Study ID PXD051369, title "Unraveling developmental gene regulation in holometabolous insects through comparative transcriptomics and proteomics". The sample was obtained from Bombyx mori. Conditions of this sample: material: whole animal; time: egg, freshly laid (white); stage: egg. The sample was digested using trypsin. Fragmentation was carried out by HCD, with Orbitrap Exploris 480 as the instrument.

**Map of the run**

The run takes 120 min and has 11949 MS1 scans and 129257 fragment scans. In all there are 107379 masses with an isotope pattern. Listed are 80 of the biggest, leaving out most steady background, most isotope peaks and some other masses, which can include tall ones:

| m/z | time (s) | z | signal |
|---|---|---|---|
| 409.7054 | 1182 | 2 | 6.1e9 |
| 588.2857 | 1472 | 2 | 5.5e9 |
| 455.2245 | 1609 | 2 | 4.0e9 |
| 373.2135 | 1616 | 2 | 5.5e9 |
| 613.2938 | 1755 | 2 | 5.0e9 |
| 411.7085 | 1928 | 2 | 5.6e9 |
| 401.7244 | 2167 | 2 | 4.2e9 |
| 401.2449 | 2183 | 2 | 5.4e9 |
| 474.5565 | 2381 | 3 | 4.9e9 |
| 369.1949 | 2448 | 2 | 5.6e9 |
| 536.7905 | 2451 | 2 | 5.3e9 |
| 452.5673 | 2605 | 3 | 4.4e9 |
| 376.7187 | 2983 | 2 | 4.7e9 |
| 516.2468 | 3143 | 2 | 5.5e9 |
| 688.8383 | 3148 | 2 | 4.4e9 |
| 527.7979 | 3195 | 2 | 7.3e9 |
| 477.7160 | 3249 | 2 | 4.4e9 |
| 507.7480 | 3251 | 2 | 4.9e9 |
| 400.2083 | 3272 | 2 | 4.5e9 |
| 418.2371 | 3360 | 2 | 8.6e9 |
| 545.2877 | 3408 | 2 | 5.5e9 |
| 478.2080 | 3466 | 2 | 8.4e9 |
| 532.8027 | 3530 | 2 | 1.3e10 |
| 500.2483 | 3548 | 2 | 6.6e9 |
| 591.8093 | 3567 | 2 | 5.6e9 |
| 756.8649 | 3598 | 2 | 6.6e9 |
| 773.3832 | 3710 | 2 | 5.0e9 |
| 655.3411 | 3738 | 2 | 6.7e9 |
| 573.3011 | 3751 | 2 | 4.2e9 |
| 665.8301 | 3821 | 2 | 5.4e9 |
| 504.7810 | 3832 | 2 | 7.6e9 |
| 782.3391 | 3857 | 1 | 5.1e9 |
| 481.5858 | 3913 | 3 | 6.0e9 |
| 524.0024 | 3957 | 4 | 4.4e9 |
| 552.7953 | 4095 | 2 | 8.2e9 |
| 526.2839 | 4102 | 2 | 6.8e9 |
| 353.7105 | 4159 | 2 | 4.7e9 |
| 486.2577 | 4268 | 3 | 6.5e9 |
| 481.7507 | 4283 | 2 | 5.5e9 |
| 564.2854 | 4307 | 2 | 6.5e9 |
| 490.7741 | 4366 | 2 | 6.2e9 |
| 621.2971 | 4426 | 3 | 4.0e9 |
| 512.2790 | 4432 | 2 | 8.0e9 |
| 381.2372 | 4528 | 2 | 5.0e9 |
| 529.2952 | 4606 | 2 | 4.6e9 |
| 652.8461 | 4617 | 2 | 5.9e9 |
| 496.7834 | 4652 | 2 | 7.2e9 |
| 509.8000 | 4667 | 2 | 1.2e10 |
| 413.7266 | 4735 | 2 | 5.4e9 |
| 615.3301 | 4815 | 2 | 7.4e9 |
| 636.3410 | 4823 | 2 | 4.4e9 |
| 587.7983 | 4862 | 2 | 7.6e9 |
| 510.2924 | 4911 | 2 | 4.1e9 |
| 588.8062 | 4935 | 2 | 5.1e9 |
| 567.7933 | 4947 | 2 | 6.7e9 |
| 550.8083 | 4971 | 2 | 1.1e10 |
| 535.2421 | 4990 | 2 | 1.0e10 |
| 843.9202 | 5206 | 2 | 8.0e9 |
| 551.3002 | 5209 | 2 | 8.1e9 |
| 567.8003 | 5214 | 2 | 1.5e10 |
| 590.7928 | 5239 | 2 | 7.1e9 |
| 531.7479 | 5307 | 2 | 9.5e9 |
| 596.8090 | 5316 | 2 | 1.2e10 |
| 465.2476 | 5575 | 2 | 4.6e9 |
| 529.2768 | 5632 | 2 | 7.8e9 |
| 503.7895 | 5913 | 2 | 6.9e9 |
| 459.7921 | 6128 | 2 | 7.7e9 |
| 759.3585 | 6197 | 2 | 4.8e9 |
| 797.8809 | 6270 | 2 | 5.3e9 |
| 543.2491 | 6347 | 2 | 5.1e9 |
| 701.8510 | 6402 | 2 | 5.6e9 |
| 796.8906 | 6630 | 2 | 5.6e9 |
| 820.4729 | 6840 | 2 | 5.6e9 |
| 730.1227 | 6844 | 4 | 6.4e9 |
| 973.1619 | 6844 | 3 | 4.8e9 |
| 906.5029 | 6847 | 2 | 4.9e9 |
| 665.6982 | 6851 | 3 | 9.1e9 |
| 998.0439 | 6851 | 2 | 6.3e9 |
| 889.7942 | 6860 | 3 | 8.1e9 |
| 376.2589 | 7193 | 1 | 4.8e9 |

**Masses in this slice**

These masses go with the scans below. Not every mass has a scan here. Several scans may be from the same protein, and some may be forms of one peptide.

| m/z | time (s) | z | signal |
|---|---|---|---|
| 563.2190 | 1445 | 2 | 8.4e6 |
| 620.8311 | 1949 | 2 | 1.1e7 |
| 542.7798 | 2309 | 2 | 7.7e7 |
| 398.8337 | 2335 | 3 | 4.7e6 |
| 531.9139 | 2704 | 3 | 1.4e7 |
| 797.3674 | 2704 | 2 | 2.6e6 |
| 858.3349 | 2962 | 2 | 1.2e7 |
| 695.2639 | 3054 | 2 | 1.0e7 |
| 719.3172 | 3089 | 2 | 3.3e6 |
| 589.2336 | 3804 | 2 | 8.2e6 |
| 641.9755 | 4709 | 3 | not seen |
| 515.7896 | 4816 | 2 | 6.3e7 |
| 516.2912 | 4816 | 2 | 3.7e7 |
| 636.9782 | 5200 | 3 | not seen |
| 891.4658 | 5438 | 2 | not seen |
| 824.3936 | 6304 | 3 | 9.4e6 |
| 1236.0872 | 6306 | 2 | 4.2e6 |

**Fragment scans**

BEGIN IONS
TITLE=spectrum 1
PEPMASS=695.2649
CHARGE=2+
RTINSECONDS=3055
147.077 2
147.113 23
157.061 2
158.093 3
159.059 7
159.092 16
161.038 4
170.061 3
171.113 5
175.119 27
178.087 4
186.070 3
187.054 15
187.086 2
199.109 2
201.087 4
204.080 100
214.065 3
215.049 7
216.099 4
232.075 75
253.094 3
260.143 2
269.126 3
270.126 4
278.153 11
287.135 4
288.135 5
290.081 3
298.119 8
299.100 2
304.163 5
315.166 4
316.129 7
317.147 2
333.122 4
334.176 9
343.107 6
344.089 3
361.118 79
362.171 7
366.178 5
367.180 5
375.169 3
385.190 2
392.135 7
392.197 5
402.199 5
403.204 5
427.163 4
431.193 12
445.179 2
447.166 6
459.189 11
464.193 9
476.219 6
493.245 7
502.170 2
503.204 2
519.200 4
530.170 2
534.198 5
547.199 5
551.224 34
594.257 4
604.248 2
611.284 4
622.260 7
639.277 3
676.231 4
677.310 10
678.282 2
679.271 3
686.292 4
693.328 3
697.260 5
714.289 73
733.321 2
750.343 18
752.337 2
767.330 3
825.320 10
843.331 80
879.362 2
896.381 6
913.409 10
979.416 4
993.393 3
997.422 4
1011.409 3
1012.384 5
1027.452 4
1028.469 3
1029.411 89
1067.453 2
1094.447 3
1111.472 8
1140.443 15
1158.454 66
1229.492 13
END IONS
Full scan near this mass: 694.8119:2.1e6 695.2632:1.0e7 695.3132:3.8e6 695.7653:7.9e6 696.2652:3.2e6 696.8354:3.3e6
Matches:
- C[+57.0215]AEWEYSC[+57.0215]ER	confident
From: EGF-like domain-containing protein (692651, A0A8R2R6E2)
Explained peaks: 175.12 [y1] | 304.16 [y2] | 464.19 [y3] | 551.22 [y4] | 714.29 [y5] | 843.33 [y6] | 1029.41 [y7] | 1158.45 [y8] | 1229.49 [y9] | 232.08 [b2] | 361.12 [b3] | 547.20 [b4] | 158.09 [y1-NH3] | 287.14 [y2-NH3] | 447.17 [y3-NH3] | 534.20 [y4-NH3] | 697.26 [y5-NH3] | 825.32 [y6-H2O] | 1011.41 [y7-H2O] | 1012.38 [y7-NH3] | 1140.44 [y8-H2O] | 214.07 [b2-H2O] | 343.11 [b3-H2O] | 204.08 [a2] | 333.12 [a3] | 519.20 [a4] | 201.09 [AE internal] | 288.14 [EW-CO internal] | 290.08 [C[+57.0215]E internal] | 298.12 [EW-H2O internal] | 316.13 [EW internal] | 159.09 [imm. W]

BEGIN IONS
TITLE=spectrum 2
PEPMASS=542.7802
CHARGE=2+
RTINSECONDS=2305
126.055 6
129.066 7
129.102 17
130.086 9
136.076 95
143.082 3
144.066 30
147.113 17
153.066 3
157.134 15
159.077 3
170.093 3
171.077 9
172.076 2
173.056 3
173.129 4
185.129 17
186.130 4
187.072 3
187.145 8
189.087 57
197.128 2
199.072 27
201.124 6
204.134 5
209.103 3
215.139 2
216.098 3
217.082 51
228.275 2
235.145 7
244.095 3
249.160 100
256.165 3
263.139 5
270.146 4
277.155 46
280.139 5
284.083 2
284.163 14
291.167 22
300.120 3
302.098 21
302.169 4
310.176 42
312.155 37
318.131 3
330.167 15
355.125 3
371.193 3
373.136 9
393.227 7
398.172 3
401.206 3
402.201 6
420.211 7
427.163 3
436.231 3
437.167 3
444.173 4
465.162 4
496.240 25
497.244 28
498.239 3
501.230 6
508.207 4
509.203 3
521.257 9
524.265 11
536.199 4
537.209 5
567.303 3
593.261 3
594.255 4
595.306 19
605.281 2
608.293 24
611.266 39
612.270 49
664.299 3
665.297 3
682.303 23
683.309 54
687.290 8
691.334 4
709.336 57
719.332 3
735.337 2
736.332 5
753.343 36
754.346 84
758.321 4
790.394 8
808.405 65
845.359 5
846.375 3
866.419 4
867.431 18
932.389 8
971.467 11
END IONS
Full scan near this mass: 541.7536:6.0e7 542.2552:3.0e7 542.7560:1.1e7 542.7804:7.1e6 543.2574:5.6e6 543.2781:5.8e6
Matches:
- LYVTSTESGK	confident
From: EGF-like domain-containing protein (692651, A0A8R2R6E2)
Explained peaks: 147.11 [y1] | 204.13 [y2] | 291.17 [y3] | 420.21 [y4] | 521.26 [y5] | 608.29 [y6] | 709.34 [y7] | 808.41 [y8] | 971.47 [y9] | 277.16 [b2] | 129.10 [y1-H2O] | 130.09 [y1-NH3] | 402.20 [y4-H2O] | 790.39 [y8-H2O] | 249.16 [a2] | 300.12 [STE-H2O internal] | 318.13 [STE internal] | 136.08 [imm. Y]
Likely also present: HAALMAVSSAGEGC[+57.0215]HK (3+, m/z 542.59): 209.10 [b2] | 280.14 [b3] | 393.23 [b4] | 524.27 [b5] | 595.31 [b6] | 687.29 [y6] | 758.32 [y7] | 845.36 [y8] | 932.39 [y9]

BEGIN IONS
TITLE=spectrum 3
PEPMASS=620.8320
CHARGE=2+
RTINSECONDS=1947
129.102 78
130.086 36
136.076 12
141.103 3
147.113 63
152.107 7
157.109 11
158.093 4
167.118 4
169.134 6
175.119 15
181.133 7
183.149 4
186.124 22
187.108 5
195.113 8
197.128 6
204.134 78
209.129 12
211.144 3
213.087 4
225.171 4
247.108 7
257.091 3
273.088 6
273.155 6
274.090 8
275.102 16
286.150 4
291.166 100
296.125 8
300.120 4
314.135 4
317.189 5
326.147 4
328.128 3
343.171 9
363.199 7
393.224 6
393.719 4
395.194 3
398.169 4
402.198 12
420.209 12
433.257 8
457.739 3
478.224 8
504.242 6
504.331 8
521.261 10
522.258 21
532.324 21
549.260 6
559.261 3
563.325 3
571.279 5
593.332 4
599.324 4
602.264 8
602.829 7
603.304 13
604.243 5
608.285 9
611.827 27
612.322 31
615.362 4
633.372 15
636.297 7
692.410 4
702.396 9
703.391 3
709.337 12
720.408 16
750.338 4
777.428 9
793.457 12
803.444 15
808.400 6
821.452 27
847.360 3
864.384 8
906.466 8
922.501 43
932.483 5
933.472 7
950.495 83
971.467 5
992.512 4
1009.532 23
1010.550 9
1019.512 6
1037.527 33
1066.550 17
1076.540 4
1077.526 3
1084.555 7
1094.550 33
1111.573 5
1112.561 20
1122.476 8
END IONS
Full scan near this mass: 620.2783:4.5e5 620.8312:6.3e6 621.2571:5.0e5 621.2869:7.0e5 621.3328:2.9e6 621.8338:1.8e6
Compared with scan 2, this peptide measures about 156.10 Da heavier. Recurring here: that scan's y2, y3, y4, y5, y6, y7, y8 and y9. Shifted by that mass: that scan's b2 to 433.26 (b3 here).
Matches:
- RLYVTSTESGK	confident
From: EGF-like domain-containing protein (692651, A0A8R2R6E2)
Explained peaks: 147.11 [y1] | 204.13 [y2] | 291.17 [y3] | 420.21 [y4] | 521.26 [y5] | 608.29 [y6] | 709.34 [y7] | 808.40 [y8] | 971.47 [y9] | 1084.56 [y10] | 433.26 [b3] | 532.32 [b4] | 633.37 [b5] | 317.19 [b5^2] | 720.41 [b6] | 821.45 [b7] | 950.50 [b8] | 1037.53 [b9] | 1094.55 [b10] | 129.10 [y1-H2O] | 130.09 [y1-NH3] | 186.12 [y2-H2O] | 187.11 [y2-NH3] | 273.16 [y3-H2O] | 402.20 [y4-H2O] | 1066.55 [y10-H2O] | 615.36 [b5-H2O] | 702.40 [b6-H2O] | 803.44 [b7-H2O] | 932.48 [b8-H2O] | 933.47 [b8-NH3] | 1019.51 [b9-H2O] | 1076.54 [b10-H2O] | 1077.53 [b10-NH3] | 504.33 [a4] | 692.41 [a6] | 793.46 [a7] | 922.50 [a8] | 1009.53 [a9] | 611.83 [precursor-H2O^2] | 612.32 [precursor-NH3^2] | 136.08 [imm. Y]

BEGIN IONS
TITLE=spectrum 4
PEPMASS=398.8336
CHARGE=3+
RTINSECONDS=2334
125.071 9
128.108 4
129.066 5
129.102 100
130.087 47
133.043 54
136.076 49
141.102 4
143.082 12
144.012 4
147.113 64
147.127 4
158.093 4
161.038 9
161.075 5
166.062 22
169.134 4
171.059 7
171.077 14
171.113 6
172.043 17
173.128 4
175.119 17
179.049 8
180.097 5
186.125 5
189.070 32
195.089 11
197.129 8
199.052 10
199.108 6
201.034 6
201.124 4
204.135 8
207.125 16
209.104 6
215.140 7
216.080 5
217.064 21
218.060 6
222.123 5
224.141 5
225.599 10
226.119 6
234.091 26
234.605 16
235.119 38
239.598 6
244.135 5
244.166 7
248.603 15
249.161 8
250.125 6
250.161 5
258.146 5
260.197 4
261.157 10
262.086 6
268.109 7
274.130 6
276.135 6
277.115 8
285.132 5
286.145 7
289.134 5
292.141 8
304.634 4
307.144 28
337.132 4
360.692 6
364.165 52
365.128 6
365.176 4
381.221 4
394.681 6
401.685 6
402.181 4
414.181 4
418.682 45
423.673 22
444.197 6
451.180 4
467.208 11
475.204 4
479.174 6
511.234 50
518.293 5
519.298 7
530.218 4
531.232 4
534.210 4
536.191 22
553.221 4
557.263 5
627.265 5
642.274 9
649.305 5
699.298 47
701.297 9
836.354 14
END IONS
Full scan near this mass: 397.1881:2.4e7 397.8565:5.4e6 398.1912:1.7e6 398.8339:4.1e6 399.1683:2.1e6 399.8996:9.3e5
Matches:
- C[+57.0215]TPHGMFGC[+57.0215]K	confident
From: EGF-like domain-containing protein (692651, A0A8R2R6E2)
Explained peaks: 147.11 [y1] | 307.14 [y2] | 364.17 [y3] | 511.23 [y4] | 642.27 [y5] | 699.30 [y6] | 836.35 [y7] | 418.68 [y7^2] | 467.21 [y8^2] | 262.09 [b2] | 248.60 [b4^2] | 553.22 [b5] | 277.12 [b5^2] | 129.10 [y1-H2O] | 130.09 [y1-NH3] | 289.13 [y2-H2O] | 239.60 [b4-H2O^2] | 268.11 [b5-H2O^2] | 133.04 [a1] | 234.09 [a2] | 292.14 [PHG internal] | 365.13 [FGC[+57.0215] internal]

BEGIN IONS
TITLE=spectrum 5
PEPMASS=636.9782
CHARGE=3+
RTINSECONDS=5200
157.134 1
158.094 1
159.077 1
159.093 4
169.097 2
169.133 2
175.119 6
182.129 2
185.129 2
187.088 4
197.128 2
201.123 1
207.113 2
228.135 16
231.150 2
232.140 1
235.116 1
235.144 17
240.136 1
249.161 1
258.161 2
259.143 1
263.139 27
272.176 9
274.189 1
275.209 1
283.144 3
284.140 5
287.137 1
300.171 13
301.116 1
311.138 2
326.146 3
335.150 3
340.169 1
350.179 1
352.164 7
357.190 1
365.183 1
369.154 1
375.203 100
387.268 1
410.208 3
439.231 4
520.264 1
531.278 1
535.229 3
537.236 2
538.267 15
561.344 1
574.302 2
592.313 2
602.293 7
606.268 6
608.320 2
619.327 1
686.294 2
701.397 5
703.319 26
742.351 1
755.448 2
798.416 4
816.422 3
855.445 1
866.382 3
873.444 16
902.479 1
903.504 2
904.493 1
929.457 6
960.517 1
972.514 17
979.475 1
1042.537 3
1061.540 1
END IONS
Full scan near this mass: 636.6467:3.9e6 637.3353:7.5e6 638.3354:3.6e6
Matches:
- TSHLYPVMLYPAAEC[+57.0215]R with an M+1 precursor	confident
From: EGF-like domain-containing protein (692651, A0A8R2R6E2)
Explained peaks: 175.12 [y1] | 335.15 [y2] | 535.23 [y4] | 606.27 [y5] | 703.32 [y6] | 352.16 [y6^2] | 866.38 [y7] | 979.48 [y8] | 326.15 [b3] | 439.23 [b4] | 602.29 [b5] | 350.18 [b6^2] | 798.42 [b7] | 929.46 [b8] | 1042.54 [b9] | 158.09 [y1-NH3] | 686.29 [y6-NH3] | 574.30 [a5] | 240.14 [PAA internal]

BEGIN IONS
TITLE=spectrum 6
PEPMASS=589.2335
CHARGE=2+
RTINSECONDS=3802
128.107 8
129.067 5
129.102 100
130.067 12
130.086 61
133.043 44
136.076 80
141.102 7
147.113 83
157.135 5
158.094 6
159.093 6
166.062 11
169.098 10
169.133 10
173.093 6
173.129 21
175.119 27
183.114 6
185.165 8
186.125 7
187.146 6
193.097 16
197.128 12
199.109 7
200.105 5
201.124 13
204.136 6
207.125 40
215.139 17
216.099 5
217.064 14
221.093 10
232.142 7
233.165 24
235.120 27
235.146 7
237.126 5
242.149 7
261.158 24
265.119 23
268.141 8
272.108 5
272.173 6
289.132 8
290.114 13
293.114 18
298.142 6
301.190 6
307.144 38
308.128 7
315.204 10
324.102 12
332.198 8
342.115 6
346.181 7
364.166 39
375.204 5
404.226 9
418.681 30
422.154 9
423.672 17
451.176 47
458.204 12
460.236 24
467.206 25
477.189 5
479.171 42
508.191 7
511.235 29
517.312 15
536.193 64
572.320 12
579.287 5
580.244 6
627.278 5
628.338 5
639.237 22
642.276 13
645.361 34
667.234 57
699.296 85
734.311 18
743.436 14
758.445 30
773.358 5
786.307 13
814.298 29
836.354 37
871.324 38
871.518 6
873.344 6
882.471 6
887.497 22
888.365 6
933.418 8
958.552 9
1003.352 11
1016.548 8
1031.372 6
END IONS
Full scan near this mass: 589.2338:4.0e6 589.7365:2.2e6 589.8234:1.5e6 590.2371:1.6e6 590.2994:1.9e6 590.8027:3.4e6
Relative to scan 4, this peptide measures about 17.03 Da lighter. The peaks in common include scan 4's y2, y3, y4, y5, y6, y7, y7^2 and y8^2. Moved by the same mass: scan 4's b5 to 536.19.
Matches:
- C[+39.9949]TPHGMFGC[+57.0215]K	likely
From: EGF-like domain-containing protein (692651, A0A8R2R6E2), if the peptide is right
Explained peaks: 147.11 [y1] | 307.14 [y2] | 364.17 [y3] | 511.24 [y4] | 642.28 [y5] | 699.30 [y6] | 836.35 [y7] | 418.68 [y7^2] | 467.21 [y8^2] | 342.12 [b3] | 479.17 [b4] | 536.19 [b5] | 667.23 [b6] | 814.30 [b7] | 871.32 [b8] | 129.10 [y1-H2O] | 130.09 [y1-NH3] | 289.13 [y2-H2O] | 290.11 [y2-NH3] | 324.10 [b3-H2O] | 217.06 [a2] | 451.18 [a4] | 639.24 [a6] | 786.31 [a7] | 133.04 [imm. C(cam)]

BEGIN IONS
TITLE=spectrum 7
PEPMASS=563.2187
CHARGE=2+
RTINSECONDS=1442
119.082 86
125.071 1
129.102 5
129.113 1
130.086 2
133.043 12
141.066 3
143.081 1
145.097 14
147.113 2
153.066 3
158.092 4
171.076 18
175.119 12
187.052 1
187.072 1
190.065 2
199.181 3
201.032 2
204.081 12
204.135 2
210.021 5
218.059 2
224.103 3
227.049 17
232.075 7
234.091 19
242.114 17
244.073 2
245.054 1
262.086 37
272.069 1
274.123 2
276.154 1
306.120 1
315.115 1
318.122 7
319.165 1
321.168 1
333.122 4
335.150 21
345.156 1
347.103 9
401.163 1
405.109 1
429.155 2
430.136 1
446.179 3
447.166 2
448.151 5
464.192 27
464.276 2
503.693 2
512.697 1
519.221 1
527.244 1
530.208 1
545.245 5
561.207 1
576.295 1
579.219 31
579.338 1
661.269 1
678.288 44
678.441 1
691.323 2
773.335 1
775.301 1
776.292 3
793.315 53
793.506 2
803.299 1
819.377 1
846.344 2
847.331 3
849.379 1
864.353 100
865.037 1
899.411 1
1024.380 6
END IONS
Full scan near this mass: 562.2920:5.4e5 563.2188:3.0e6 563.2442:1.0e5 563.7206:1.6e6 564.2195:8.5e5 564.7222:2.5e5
Matches:
- TC[+57.0215]ADVDEC[+57.0215]R	confident
From: EGF-like domain-containing protein (692651, A0A8R2R6E2)
Explained peaks: 175.12 [y1] | 335.15 [y2] | 464.19 [y3] | 579.22 [y4] | 678.29 [y5] | 793.32 [y6] | 864.35 [y7] | 1024.38 [y8] | 512.70 [y8^2] | 262.09 [b2] | 333.12 [b3] | 448.15 [b4] | 158.09 [y1-NH3] | 318.12 [y2-NH3] | 446.18 [y3-H2O] | 447.17 [y3-NH3] | 561.21 [y4-H2O] | 775.30 [y6-H2O] | 776.29 [y6-NH3] | 846.34 [y7-H2O] | 847.33 [y7-NH3] | 503.69 [y8-H2O^2] | 244.07 [b2-H2O] | 315.12 [b3-H2O] | 430.14 [b4-H2O] | 234.09 [a2] | 187.07 [AD internal] | 204.08 [C[+57.0215]A-CO internal] | 232.08 [C[+57.0215]A internal] | 347.10 [C[+57.0215]AD internal] | 405.11 [DEC[+57.0215] internal] | 129.11 [imm. R] | 133.04 [imm. C(cam)]

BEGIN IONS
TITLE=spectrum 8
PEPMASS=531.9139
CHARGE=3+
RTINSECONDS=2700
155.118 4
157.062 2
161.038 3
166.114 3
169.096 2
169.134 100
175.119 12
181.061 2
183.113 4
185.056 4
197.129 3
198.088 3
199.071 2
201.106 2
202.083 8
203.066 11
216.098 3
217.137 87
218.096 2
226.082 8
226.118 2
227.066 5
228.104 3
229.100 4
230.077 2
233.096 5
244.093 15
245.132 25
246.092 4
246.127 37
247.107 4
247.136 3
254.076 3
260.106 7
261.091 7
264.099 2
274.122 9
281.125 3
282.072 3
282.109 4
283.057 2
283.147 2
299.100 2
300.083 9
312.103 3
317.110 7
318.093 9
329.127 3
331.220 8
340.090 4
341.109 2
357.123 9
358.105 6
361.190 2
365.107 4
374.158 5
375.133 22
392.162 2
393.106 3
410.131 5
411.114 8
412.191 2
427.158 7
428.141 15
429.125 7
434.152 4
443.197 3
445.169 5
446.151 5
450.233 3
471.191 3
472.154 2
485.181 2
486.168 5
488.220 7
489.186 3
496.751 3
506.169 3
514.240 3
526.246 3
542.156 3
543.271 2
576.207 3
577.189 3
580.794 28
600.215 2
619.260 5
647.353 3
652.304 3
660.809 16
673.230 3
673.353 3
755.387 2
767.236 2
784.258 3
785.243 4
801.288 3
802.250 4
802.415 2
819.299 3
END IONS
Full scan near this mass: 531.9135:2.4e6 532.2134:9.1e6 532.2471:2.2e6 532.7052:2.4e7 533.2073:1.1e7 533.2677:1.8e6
Matches:
- C[+57.0215]LC[+57.0215]PAGYSAAPDRR	probable
From: EGF-like domain-containing protein (692651, A0A8R2R6E2)
Explained peaks: 175.12 [y1] | 331.22 [y2] | 166.11 [y2^2] | 496.75 [y9^2] | 580.79 [y11^2] | 660.81 [y12^2] | 274.12 [b2] | 434.15 [b3] | 755.39 [y7-NH3] | 246.13 [a2]

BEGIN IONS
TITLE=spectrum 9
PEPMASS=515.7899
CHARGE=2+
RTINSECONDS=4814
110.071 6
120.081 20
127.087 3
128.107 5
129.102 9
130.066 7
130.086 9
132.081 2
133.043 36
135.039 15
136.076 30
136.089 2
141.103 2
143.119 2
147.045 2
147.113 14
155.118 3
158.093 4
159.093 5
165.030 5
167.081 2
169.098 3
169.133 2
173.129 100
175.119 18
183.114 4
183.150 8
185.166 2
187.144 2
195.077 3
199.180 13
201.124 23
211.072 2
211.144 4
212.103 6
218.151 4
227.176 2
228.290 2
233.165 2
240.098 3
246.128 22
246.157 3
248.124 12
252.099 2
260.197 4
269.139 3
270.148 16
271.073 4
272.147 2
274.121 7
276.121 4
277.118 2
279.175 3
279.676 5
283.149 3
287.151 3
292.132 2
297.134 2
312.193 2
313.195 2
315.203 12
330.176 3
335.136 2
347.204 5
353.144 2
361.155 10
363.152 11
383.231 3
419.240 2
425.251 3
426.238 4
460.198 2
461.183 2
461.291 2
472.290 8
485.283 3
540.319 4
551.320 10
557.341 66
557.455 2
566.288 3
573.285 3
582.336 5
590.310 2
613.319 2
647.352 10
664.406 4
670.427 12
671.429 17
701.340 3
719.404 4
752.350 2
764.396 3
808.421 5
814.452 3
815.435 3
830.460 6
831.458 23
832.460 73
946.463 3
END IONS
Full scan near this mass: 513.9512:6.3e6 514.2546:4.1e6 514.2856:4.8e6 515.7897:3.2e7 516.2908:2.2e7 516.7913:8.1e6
Matches:
- SIC[+57.0215]LPITAR	confident
From: EGF-like domain-containing protein (692651, A0A8R2R6E2)
Explained peaks: 175.12 [y1] | 246.16 [y2] | 347.20 [y3] | 557.34 [y5] | 279.18 [y5^2] | 670.43 [y6] | 830.46 [y7] | 201.12 [b2] | 361.16 [b3] | 158.09 [y1-NH3] | 330.18 [y3-NH3] | 540.32 [y5-NH3] | 183.11 [b2-H2O] | 173.13 [a2] | 312.19 [PIT internal] | 383.23 [PITA internal] | 133.04 [imm. C(cam)]

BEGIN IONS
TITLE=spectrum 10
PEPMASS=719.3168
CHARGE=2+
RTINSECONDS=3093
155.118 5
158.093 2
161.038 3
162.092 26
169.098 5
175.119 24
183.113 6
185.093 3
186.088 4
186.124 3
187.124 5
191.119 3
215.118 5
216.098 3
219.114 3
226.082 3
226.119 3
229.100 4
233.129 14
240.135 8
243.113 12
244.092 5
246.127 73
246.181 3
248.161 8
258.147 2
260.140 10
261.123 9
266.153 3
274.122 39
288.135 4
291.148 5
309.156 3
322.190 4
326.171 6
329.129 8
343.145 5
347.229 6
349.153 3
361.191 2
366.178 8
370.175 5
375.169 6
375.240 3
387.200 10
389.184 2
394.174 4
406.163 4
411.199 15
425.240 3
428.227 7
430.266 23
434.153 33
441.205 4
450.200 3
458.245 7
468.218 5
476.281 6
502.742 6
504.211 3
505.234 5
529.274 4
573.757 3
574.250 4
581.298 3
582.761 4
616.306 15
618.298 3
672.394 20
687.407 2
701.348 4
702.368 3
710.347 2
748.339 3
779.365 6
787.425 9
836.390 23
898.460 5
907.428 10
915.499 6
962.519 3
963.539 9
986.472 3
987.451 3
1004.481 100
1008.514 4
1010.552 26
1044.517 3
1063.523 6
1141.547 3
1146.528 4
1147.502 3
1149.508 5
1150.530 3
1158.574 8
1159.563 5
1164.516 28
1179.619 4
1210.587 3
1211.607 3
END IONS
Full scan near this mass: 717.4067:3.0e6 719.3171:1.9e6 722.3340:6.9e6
Compared with scan 8, this peptide measures about 156.10 Da lighter. Shared peaks include that scan's b2, b3 and y1. Moved by the same mass, divided by the ion's charge: that scan's y11^2 to 502.74 (y10^2 here), y12^2 to 582.76 (y11^2 here).
Matches:
- C[+57.0215]LC[+57.0215]PAGYSAAPDR	confident
From: EGF-like domain-containing protein (692651, A0A8R2R6E2)
Explained peaks: 175.12 [y1] | 387.20 [y3] | 529.27 [y5] | 616.31 [y6] | 779.37 [y7] | 836.39 [y8] | 907.43 [y9] | 1004.48 [y10] | 502.74 [y10^2] | 1164.52 [y11] | 582.76 [y11^2] | 274.12 [b2] | 434.15 [b3] | 158.09 [y1-NH3] | 370.18 [y3-NH3] | 441.21 [y4-NH3] | 986.47 [y10-H2O] | 987.45 [y10-NH3] | 573.76 [y11-H2O^2] | 574.25 [y11-NH3^2] | 246.13 [a2] | 406.16 [a3] | 169.10 [PA internal] | 226.12 [PAG internal] | 240.14 [AAP internal] | 329.13 [C[+57.0215]PA internal] | 389.18 [PAGY internal]

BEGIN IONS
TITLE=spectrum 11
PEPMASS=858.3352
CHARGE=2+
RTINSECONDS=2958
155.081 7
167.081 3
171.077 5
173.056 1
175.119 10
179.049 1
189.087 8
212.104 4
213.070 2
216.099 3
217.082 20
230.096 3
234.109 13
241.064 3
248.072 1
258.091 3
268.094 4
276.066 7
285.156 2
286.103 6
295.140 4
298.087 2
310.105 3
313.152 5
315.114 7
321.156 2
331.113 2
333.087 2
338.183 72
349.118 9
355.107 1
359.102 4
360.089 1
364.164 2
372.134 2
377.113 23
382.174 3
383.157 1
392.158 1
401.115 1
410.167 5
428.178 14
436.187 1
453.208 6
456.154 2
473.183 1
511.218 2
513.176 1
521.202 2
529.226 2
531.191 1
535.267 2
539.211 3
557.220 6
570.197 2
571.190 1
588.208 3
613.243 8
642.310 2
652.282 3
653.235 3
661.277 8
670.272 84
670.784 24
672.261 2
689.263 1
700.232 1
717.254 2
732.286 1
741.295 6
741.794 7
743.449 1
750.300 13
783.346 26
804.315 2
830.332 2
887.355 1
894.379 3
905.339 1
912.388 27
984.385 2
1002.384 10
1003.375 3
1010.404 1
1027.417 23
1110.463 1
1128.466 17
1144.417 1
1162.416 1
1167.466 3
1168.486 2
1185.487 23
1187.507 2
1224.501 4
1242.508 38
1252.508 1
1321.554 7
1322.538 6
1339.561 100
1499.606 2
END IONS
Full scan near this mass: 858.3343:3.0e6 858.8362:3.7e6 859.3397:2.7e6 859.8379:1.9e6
Matches:
- TDC[+57.0215]PGGTDEIGC[+57.0215]DYR	confident
From: EGF-like domain-containing protein (692651, A0A8R2R6E2)
Explained peaks: 175.12 [y1] | 338.18 [y2] | 453.21 [y3] | 613.24 [y4] | 783.35 [y6] | 912.39 [y7] | 1027.42 [y8] | 1128.47 [y9] | 1185.49 [y10] | 1242.51 [y11] | 1339.56 [y12] | 750.30 [y13^2] | 217.08 [b2] | 377.11 [b3] | 531.19 [b5] | 588.21 [b6] | 689.26 [b7] | 321.16 [y2-NH3] | 436.19 [y3-NH3] | 653.24 [y5-NH3] | 894.38 [y7-H2O] | 1110.46 [y9-H2O] | 1167.47 [y10-H2O] | 1224.50 [y11-H2O] | 1321.55 [y12-H2O] | 1322.54 [y12-NH3] | 661.28 [y12-H2O^2] | 741.30 [y13-H2O^2] | 359.10 [b3-H2O] | 456.15 [b4-H2O] | 513.18 [b5-H2O] | 570.20 [b6-H2O] | 189.09 [a2] | 349.12 [a3] | 155.08 [PG internal] | 212.10 [PGG internal] | 216.10 [GGT internal] | 230.10 [C[+57.0215]P-CO internal] | 248.07 [DC[+57.0215]-CO internal] | 258.09 [C[+57.0215]P internal] | 276.07 [DC[+57.0215] internal] | 313.15 [PGGT internal] | 315.11 [C[+57.0215]PG internal] | 333.09 [GC[+57.0215]D internal] | 372.13 [C[+57.0215]PGG internal] | 428.18 [PGGTD internal] | 557.22 [PGGTDE internal] | 741.79 [y13-H2O^2 13C]

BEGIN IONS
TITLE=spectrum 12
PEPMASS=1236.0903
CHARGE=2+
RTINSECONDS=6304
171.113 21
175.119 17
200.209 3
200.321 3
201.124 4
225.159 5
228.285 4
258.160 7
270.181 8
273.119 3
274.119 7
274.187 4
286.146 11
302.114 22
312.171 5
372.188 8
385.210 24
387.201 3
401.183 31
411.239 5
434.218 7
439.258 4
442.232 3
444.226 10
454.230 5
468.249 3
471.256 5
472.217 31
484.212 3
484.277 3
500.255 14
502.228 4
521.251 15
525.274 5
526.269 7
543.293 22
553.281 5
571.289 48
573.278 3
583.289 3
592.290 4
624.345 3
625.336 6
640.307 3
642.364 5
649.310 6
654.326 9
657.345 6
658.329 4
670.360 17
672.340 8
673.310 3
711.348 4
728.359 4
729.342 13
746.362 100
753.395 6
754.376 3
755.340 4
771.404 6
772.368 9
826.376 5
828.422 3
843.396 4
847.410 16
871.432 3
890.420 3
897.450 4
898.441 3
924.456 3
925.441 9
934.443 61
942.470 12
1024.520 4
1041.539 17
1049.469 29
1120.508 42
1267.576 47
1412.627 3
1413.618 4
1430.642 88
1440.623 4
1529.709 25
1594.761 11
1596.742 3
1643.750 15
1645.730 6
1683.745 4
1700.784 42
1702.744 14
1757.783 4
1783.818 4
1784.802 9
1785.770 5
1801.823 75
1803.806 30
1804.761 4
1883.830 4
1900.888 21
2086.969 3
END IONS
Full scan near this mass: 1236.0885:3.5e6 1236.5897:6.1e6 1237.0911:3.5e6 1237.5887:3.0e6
Matches:
- VAVDWVTGNVYFADSTPGASC[+57.0215]VR	confident
From: EGF-like domain-containing protein (692651, A0A8R2R6E2)
Explained peaks: 175.12 [y1] | 274.19 [y2] | 434.22 [y3] | 521.25 [y4] | 592.29 [y5] | 649.31 [y6] | 746.36 [y7] | 847.41 [y8] | 934.44 [y9] | 1049.47 [y10] | 1120.51 [y11] | 1267.58 [y12] | 1430.64 [y13] | 1529.71 [y14] | 1643.75 [y15] | 1700.78 [y16] | 1801.82 [y17] | 1900.89 [y18] | 2086.97 [y19] | 171.11 [b2] | 270.18 [b3] | 385.21 [b4] | 571.29 [b5] | 670.36 [b6] | 771.40 [b7] | 828.42 [b8] | 942.47 [b9] | 1041.54 [b10] | 728.36 [y7-H2O] | 729.34 [y7-NH3] | 1412.63 [y13-H2O] | 1413.62 [y13-NH3] | 1683.75 [y16-NH3] | 1783.82 [y17-H2O] | 1784.80 [y17-NH3] | 553.28 [b5-H2O] | 753.40 [b7-H2O] | 924.46 [b9-H2O] | 925.44 [b9-NH3] | 1024.52 [b10-NH3] | 543.29 [a5] | 642.36 [a6] | 201.12 [VT internal] | 273.12 [TGN internal] | 274.12 [DW-CO internal] | 302.11 [DW internal] | 372.19 [VTGN internal] | 387.20 [WVT internal] | 401.18 [VDW internal] | 444.23 [WVTG internal] | 472.22 [AVDW internal] | 502.23 [DWVT internal]

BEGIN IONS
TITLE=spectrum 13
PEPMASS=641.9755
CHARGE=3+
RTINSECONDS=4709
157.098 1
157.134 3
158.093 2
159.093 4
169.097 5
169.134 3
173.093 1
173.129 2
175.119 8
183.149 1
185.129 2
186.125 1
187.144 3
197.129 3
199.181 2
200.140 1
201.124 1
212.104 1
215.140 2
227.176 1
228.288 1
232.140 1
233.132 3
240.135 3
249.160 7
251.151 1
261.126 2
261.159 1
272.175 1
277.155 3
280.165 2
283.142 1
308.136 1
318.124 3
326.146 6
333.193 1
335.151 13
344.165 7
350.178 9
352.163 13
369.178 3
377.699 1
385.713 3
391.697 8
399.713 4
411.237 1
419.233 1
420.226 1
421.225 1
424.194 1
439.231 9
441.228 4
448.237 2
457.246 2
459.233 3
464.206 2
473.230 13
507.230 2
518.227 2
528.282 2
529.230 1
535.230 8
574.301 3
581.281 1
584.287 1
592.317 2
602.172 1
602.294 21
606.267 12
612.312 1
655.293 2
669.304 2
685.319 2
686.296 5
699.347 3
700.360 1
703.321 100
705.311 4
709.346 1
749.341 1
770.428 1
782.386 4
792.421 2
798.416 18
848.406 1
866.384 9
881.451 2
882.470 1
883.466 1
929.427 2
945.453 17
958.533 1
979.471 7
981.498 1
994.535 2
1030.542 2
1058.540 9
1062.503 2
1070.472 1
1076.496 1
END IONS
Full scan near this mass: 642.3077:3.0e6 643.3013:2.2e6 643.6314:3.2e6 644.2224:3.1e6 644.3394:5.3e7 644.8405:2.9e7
Matches:
- TSHLYPVM[+15.9949]LYPAAEC[+57.0215]R	confident
From: EGF-like domain-containing protein (692651, A0A8R2R6E2)
Explained peaks: 175.12 [y1] | 335.15 [y2] | 535.23 [y4] | 606.27 [y5] | 703.32 [y6] | 352.16 [y6^2] | 866.38 [y7] | 979.47 [y8] | 326.15 [b3] | 439.23 [b4] | 602.29 [b5] | 699.35 [b6] | 350.18 [b6^2] | 798.42 [b7] | 399.71 [b7^2] | 945.45 [b8] | 473.23 [b8^2] | 1058.54 [b9] | 158.09 [y1-NH3] | 318.12 [y2-NH3] | 686.30 [y6-NH3] | 1062.50 [y9-CH4SO] | 308.14 [b3-H2O] | 421.23 [b4-H2O] | 584.29 [b5-H2O] | 881.45 [b8-CH4SO] | 994.54 [b9-CH4SO] | 411.24 [a4] | 574.30 [a5] | 1030.54 [a9] | 169.10 [PA internal] | 169.13 [PV-CO internal] | 197.13 [PV internal] | 240.14 [PAA internal] | 249.16 [LY-CO internal] | 251.15 [HL internal] | 261.13 [YP internal] | 277.16 [LY internal] | 344.17 [PVM[+15.9949] internal] | 369.18 [PAAE internal] | 424.19 [M[+15.9949]LY internal] | 457.25 [PVM[+15.9949]L internal] | 507.23 [YPVM[+15.9949] internal]

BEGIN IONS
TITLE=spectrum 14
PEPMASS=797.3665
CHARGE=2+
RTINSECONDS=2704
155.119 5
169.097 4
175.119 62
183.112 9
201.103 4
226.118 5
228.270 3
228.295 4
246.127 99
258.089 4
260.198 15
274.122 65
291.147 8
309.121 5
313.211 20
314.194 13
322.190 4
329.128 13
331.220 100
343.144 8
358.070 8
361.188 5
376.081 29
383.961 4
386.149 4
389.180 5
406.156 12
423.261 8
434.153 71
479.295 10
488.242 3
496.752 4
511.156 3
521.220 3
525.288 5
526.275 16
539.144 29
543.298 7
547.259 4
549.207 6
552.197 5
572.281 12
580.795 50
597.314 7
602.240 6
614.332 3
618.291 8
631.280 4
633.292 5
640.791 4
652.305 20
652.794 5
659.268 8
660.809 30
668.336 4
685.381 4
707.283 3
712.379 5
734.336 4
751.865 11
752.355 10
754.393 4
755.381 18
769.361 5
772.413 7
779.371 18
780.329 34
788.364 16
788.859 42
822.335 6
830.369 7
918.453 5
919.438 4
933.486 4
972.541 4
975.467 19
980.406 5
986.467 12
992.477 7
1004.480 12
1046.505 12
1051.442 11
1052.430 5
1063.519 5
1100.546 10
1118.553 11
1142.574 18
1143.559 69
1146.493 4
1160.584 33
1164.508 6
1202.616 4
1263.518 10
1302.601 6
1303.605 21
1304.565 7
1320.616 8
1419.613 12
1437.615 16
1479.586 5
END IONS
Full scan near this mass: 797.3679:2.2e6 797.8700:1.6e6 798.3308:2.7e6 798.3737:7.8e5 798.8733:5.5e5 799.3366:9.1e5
Same neutral mass as scan 8, in a different charge state and at about the same time. The peaks in common include scan 8's b2, b3, y1, y2, y9^2, y11^2 and y12^2.
Matches:
- C[+57.0215]LC[+57.0215]PAGYSAAPDRR	confident
From: EGF-like domain-containing protein (692651, A0A8R2R6E2)
Explained peaks: 175.12 [y1] | 331.22 [y2] | 543.30 [y4] | 614.33 [y5] | 685.38 [y6] | 772.41 [y7] | 992.48 [y9] | 496.75 [y9^2] | 1063.52 [y10] | 1160.58 [y11] | 580.80 [y11^2] | 1320.62 [y12] | 660.81 [y12^2] | 274.12 [b2] | 434.15 [b3] | 602.24 [b5] | 659.27 [b6] | 822.34 [b7] | 980.41 [b9] | 1051.44 [b10] | 1263.52 [b12] | 1419.61 [b13] | 313.21 [y2-H2O] | 314.19 [y2-NH3] | 525.29 [y4-H2O] | 526.28 [y4-NH3] | 597.31 [y5-NH3] | 668.34 [y6-NH3] | 754.39 [y7-H2O] | 755.38 [y7-NH3] | 918.45 [y8-NH3] | 975.47 [y9-NH3] | 488.24 [y9-NH3^2] | 1046.51 [y10-NH3] | 1142.57 [y11-H2O] | 1143.56 [y11-NH3] | 572.28 [y11-NH3^2] | 1302.60 [y12-H2O] | 1303.61 [y12-NH3] | 652.31 [y12-NH3^2] | 246.13 [a2] | 406.16 [a3] | 788.36 [precursor-H2O^2] | 788.86 [precursor-NH3^2] | 169.10 [PA internal] | 226.12 [PAG internal] | 258.09 [C[+57.0215]P internal] | 329.13 [C[+57.0215]PA internal] | 386.15 [C[+57.0215]PAG internal] | 389.18 [PAGY internal]

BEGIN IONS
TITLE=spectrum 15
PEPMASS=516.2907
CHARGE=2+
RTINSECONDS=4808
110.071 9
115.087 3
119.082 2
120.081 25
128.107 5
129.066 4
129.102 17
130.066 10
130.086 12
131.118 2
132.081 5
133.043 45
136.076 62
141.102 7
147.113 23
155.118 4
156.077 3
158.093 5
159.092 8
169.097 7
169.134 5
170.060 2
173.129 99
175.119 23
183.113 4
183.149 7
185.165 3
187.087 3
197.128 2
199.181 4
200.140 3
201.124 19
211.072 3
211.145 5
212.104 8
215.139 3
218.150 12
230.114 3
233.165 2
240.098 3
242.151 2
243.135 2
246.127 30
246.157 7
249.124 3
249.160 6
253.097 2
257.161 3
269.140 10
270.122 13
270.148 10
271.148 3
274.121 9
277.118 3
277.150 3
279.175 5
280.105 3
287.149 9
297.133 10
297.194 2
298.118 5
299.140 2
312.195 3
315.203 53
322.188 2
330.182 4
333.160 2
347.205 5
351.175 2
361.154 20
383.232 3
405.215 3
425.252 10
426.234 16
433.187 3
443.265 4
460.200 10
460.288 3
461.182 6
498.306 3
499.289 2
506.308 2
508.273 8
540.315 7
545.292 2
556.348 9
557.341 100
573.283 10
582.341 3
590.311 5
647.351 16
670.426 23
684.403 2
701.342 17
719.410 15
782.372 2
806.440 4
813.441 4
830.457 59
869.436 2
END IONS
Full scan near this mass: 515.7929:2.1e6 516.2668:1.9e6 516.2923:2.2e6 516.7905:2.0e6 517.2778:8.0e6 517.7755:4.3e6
Matches:
- SIC[+57.0215]LPITAR with an M+1 precursor	confident
From: EGF-like domain-containing protein (692651, A0A8R2R6E2)
Explained peaks: 175.12 [y1] | 246.16 [y2] | 347.21 [y3] | 460.29 [y4] | 557.34 [y5] | 279.18 [y5^2] | 670.43 [y6] | 830.46 [y7] | 201.12 [b2] | 361.15 [b3] | 158.09 [y1-NH3] | 330.18 [y3-NH3] | 443.27 [y4-NH3] | 540.32 [y5-NH3] | 183.11 [b2-H2O] | 173.13 [a2] | 333.16 [a3] | 312.20 [PIT internal] | 383.23 [PITA internal] | 133.04 [imm. C(cam)]

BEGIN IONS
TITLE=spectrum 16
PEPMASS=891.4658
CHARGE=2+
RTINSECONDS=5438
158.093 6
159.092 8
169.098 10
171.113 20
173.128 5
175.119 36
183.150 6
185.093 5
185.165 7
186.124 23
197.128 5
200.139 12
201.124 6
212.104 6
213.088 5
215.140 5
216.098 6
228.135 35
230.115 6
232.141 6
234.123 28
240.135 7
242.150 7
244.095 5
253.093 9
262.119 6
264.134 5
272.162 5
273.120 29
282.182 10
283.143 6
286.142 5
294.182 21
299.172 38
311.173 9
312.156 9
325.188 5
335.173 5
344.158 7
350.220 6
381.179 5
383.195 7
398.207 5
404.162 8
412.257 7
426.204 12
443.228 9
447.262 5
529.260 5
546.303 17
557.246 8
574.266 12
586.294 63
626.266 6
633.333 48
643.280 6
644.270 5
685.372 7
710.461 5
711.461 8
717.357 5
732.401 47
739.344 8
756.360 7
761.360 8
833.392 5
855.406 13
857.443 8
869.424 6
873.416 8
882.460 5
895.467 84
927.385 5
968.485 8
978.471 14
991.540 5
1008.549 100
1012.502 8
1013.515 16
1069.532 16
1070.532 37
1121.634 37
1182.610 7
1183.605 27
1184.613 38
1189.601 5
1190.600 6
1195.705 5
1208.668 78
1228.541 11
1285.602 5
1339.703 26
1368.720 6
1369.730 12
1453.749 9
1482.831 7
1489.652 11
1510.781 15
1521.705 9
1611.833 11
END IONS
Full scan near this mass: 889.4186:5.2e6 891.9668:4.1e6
Matches:
- AVTGNMSILYVSGNTVR	confident
From: EGF-like domain-containing protein (692651, A0A8R2R6E2)
Explained peaks: 175.12 [y1] | 546.30 [y5] | 633.33 [y6] | 732.40 [y7] | 895.47 [y8] | 1008.55 [y9] | 1121.63 [y10] | 1208.67 [y11] | 1339.70 [y12] | 1453.75 [y13] | 1510.78 [y14] | 1611.83 [y15] | 171.11 [b2] | 272.16 [b3] | 443.23 [b5] | 574.27 [b6] | 158.09 [y1-NH3] | 311.17 [b4-H2O] | 426.20 [b5-NH3] | 557.25 [b6-NH3] | 644.27 [b7-NH3] | 882.46 [precursor-H2O^2] | 173.13 [VT-CO internal] | 201.12 [VT internal] | 216.10 [NT internal] | 273.12 [TGN internal] | 404.16 [TGNM internal]

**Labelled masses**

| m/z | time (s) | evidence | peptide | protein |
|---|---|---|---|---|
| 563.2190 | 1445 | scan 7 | TC[+57.0215]ADVDEC[+57.0215]R | EGF-like domain-containing protein (A0A8R2R6E2) |
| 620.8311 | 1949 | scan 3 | RLYVTSTESGK | EGF-like domain-containing protein (A0A8R2R6E2) |
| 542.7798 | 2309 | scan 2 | LYVTSTESGK | EGF-like domain-containing protein (A0A8R2R6E2) |
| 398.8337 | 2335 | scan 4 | C[+57.0215]TPHGMFGC[+57.0215]K | EGF-like domain-containing protein (A0A8R2R6E2) |
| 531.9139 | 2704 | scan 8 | C[+57.0215]LC[+57.0215]PAGYSAAPDRR | EGF-like domain-containing protein (A0A8R2R6E2) |
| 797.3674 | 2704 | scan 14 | C[+57.0215]LC[+57.0215]PAGYSAAPDRR | EGF-like domain-containing protein (A0A8R2R6E2) |
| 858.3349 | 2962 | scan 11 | TDC[+57.0215]PGGTDEIGC[+57.0215]DYR | EGF-like domain-containing protein (A0A8R2R6E2) |
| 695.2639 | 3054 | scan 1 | C[+57.0215]AEWEYSC[+57.0215]ER | EGF-like domain-containing protein (A0A8R2R6E2) |
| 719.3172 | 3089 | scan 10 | C[+57.0215]LC[+57.0215]PAGYSAAPDR | EGF-like domain-containing protein (A0A8R2R6E2) |
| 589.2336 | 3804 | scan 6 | C[+39.9949]TPHGMFGC[+57.0215]K (uncertain) | EGF-like domain-containing protein (A0A8R2R6E2), if the peptide is right |
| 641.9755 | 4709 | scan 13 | TSHLYPVM[+15.9949]LYPAAEC[+57.0215]R | EGF-like domain-containing protein (A0A8R2R6E2) |
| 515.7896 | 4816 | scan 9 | SIC[+57.0215]LPITAR | EGF-like domain-containing protein (A0A8R2R6E2) |
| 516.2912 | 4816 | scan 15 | SIC[+57.0215]LPITAR with an M+1 precursor | EGF-like domain-containing protein (A0A8R2R6E2) |
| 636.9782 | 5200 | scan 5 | TSHLYPVMLYPAAEC[+57.0215]R with an M+1 precursor | EGF-like domain-containing protein (A0A8R2R6E2) |
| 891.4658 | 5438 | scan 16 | AVTGNMSILYVSGNTVR | EGF-like domain-containing protein (A0A8R2R6E2) |
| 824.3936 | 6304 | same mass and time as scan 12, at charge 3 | VAVDWVTGNVYFADSTPGASC[+57.0215]VR | EGF-like domain-containing protein (A0A8R2R6E2) |
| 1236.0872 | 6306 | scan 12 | VAVDWVTGNVYFADSTPGASC[+57.0215]VR | EGF-like domain-containing protein (A0A8R2R6E2) |

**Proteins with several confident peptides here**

- Scans 1, 2, 3, 4, 5, 7, 8, 9, 10, 11, 12, 13, 14, 15 and 16: 12 peptides of EGF-like domain-containing protein (692651, A0A8R2R6E2). These scans cover residues 1541-1550, 1553-1561, 1566-1590, 1625-1640, 1695-1717, 1751-1767, 1798-1808 and 1830-1852 of its 2208 residues. Scan 6 may belong here too.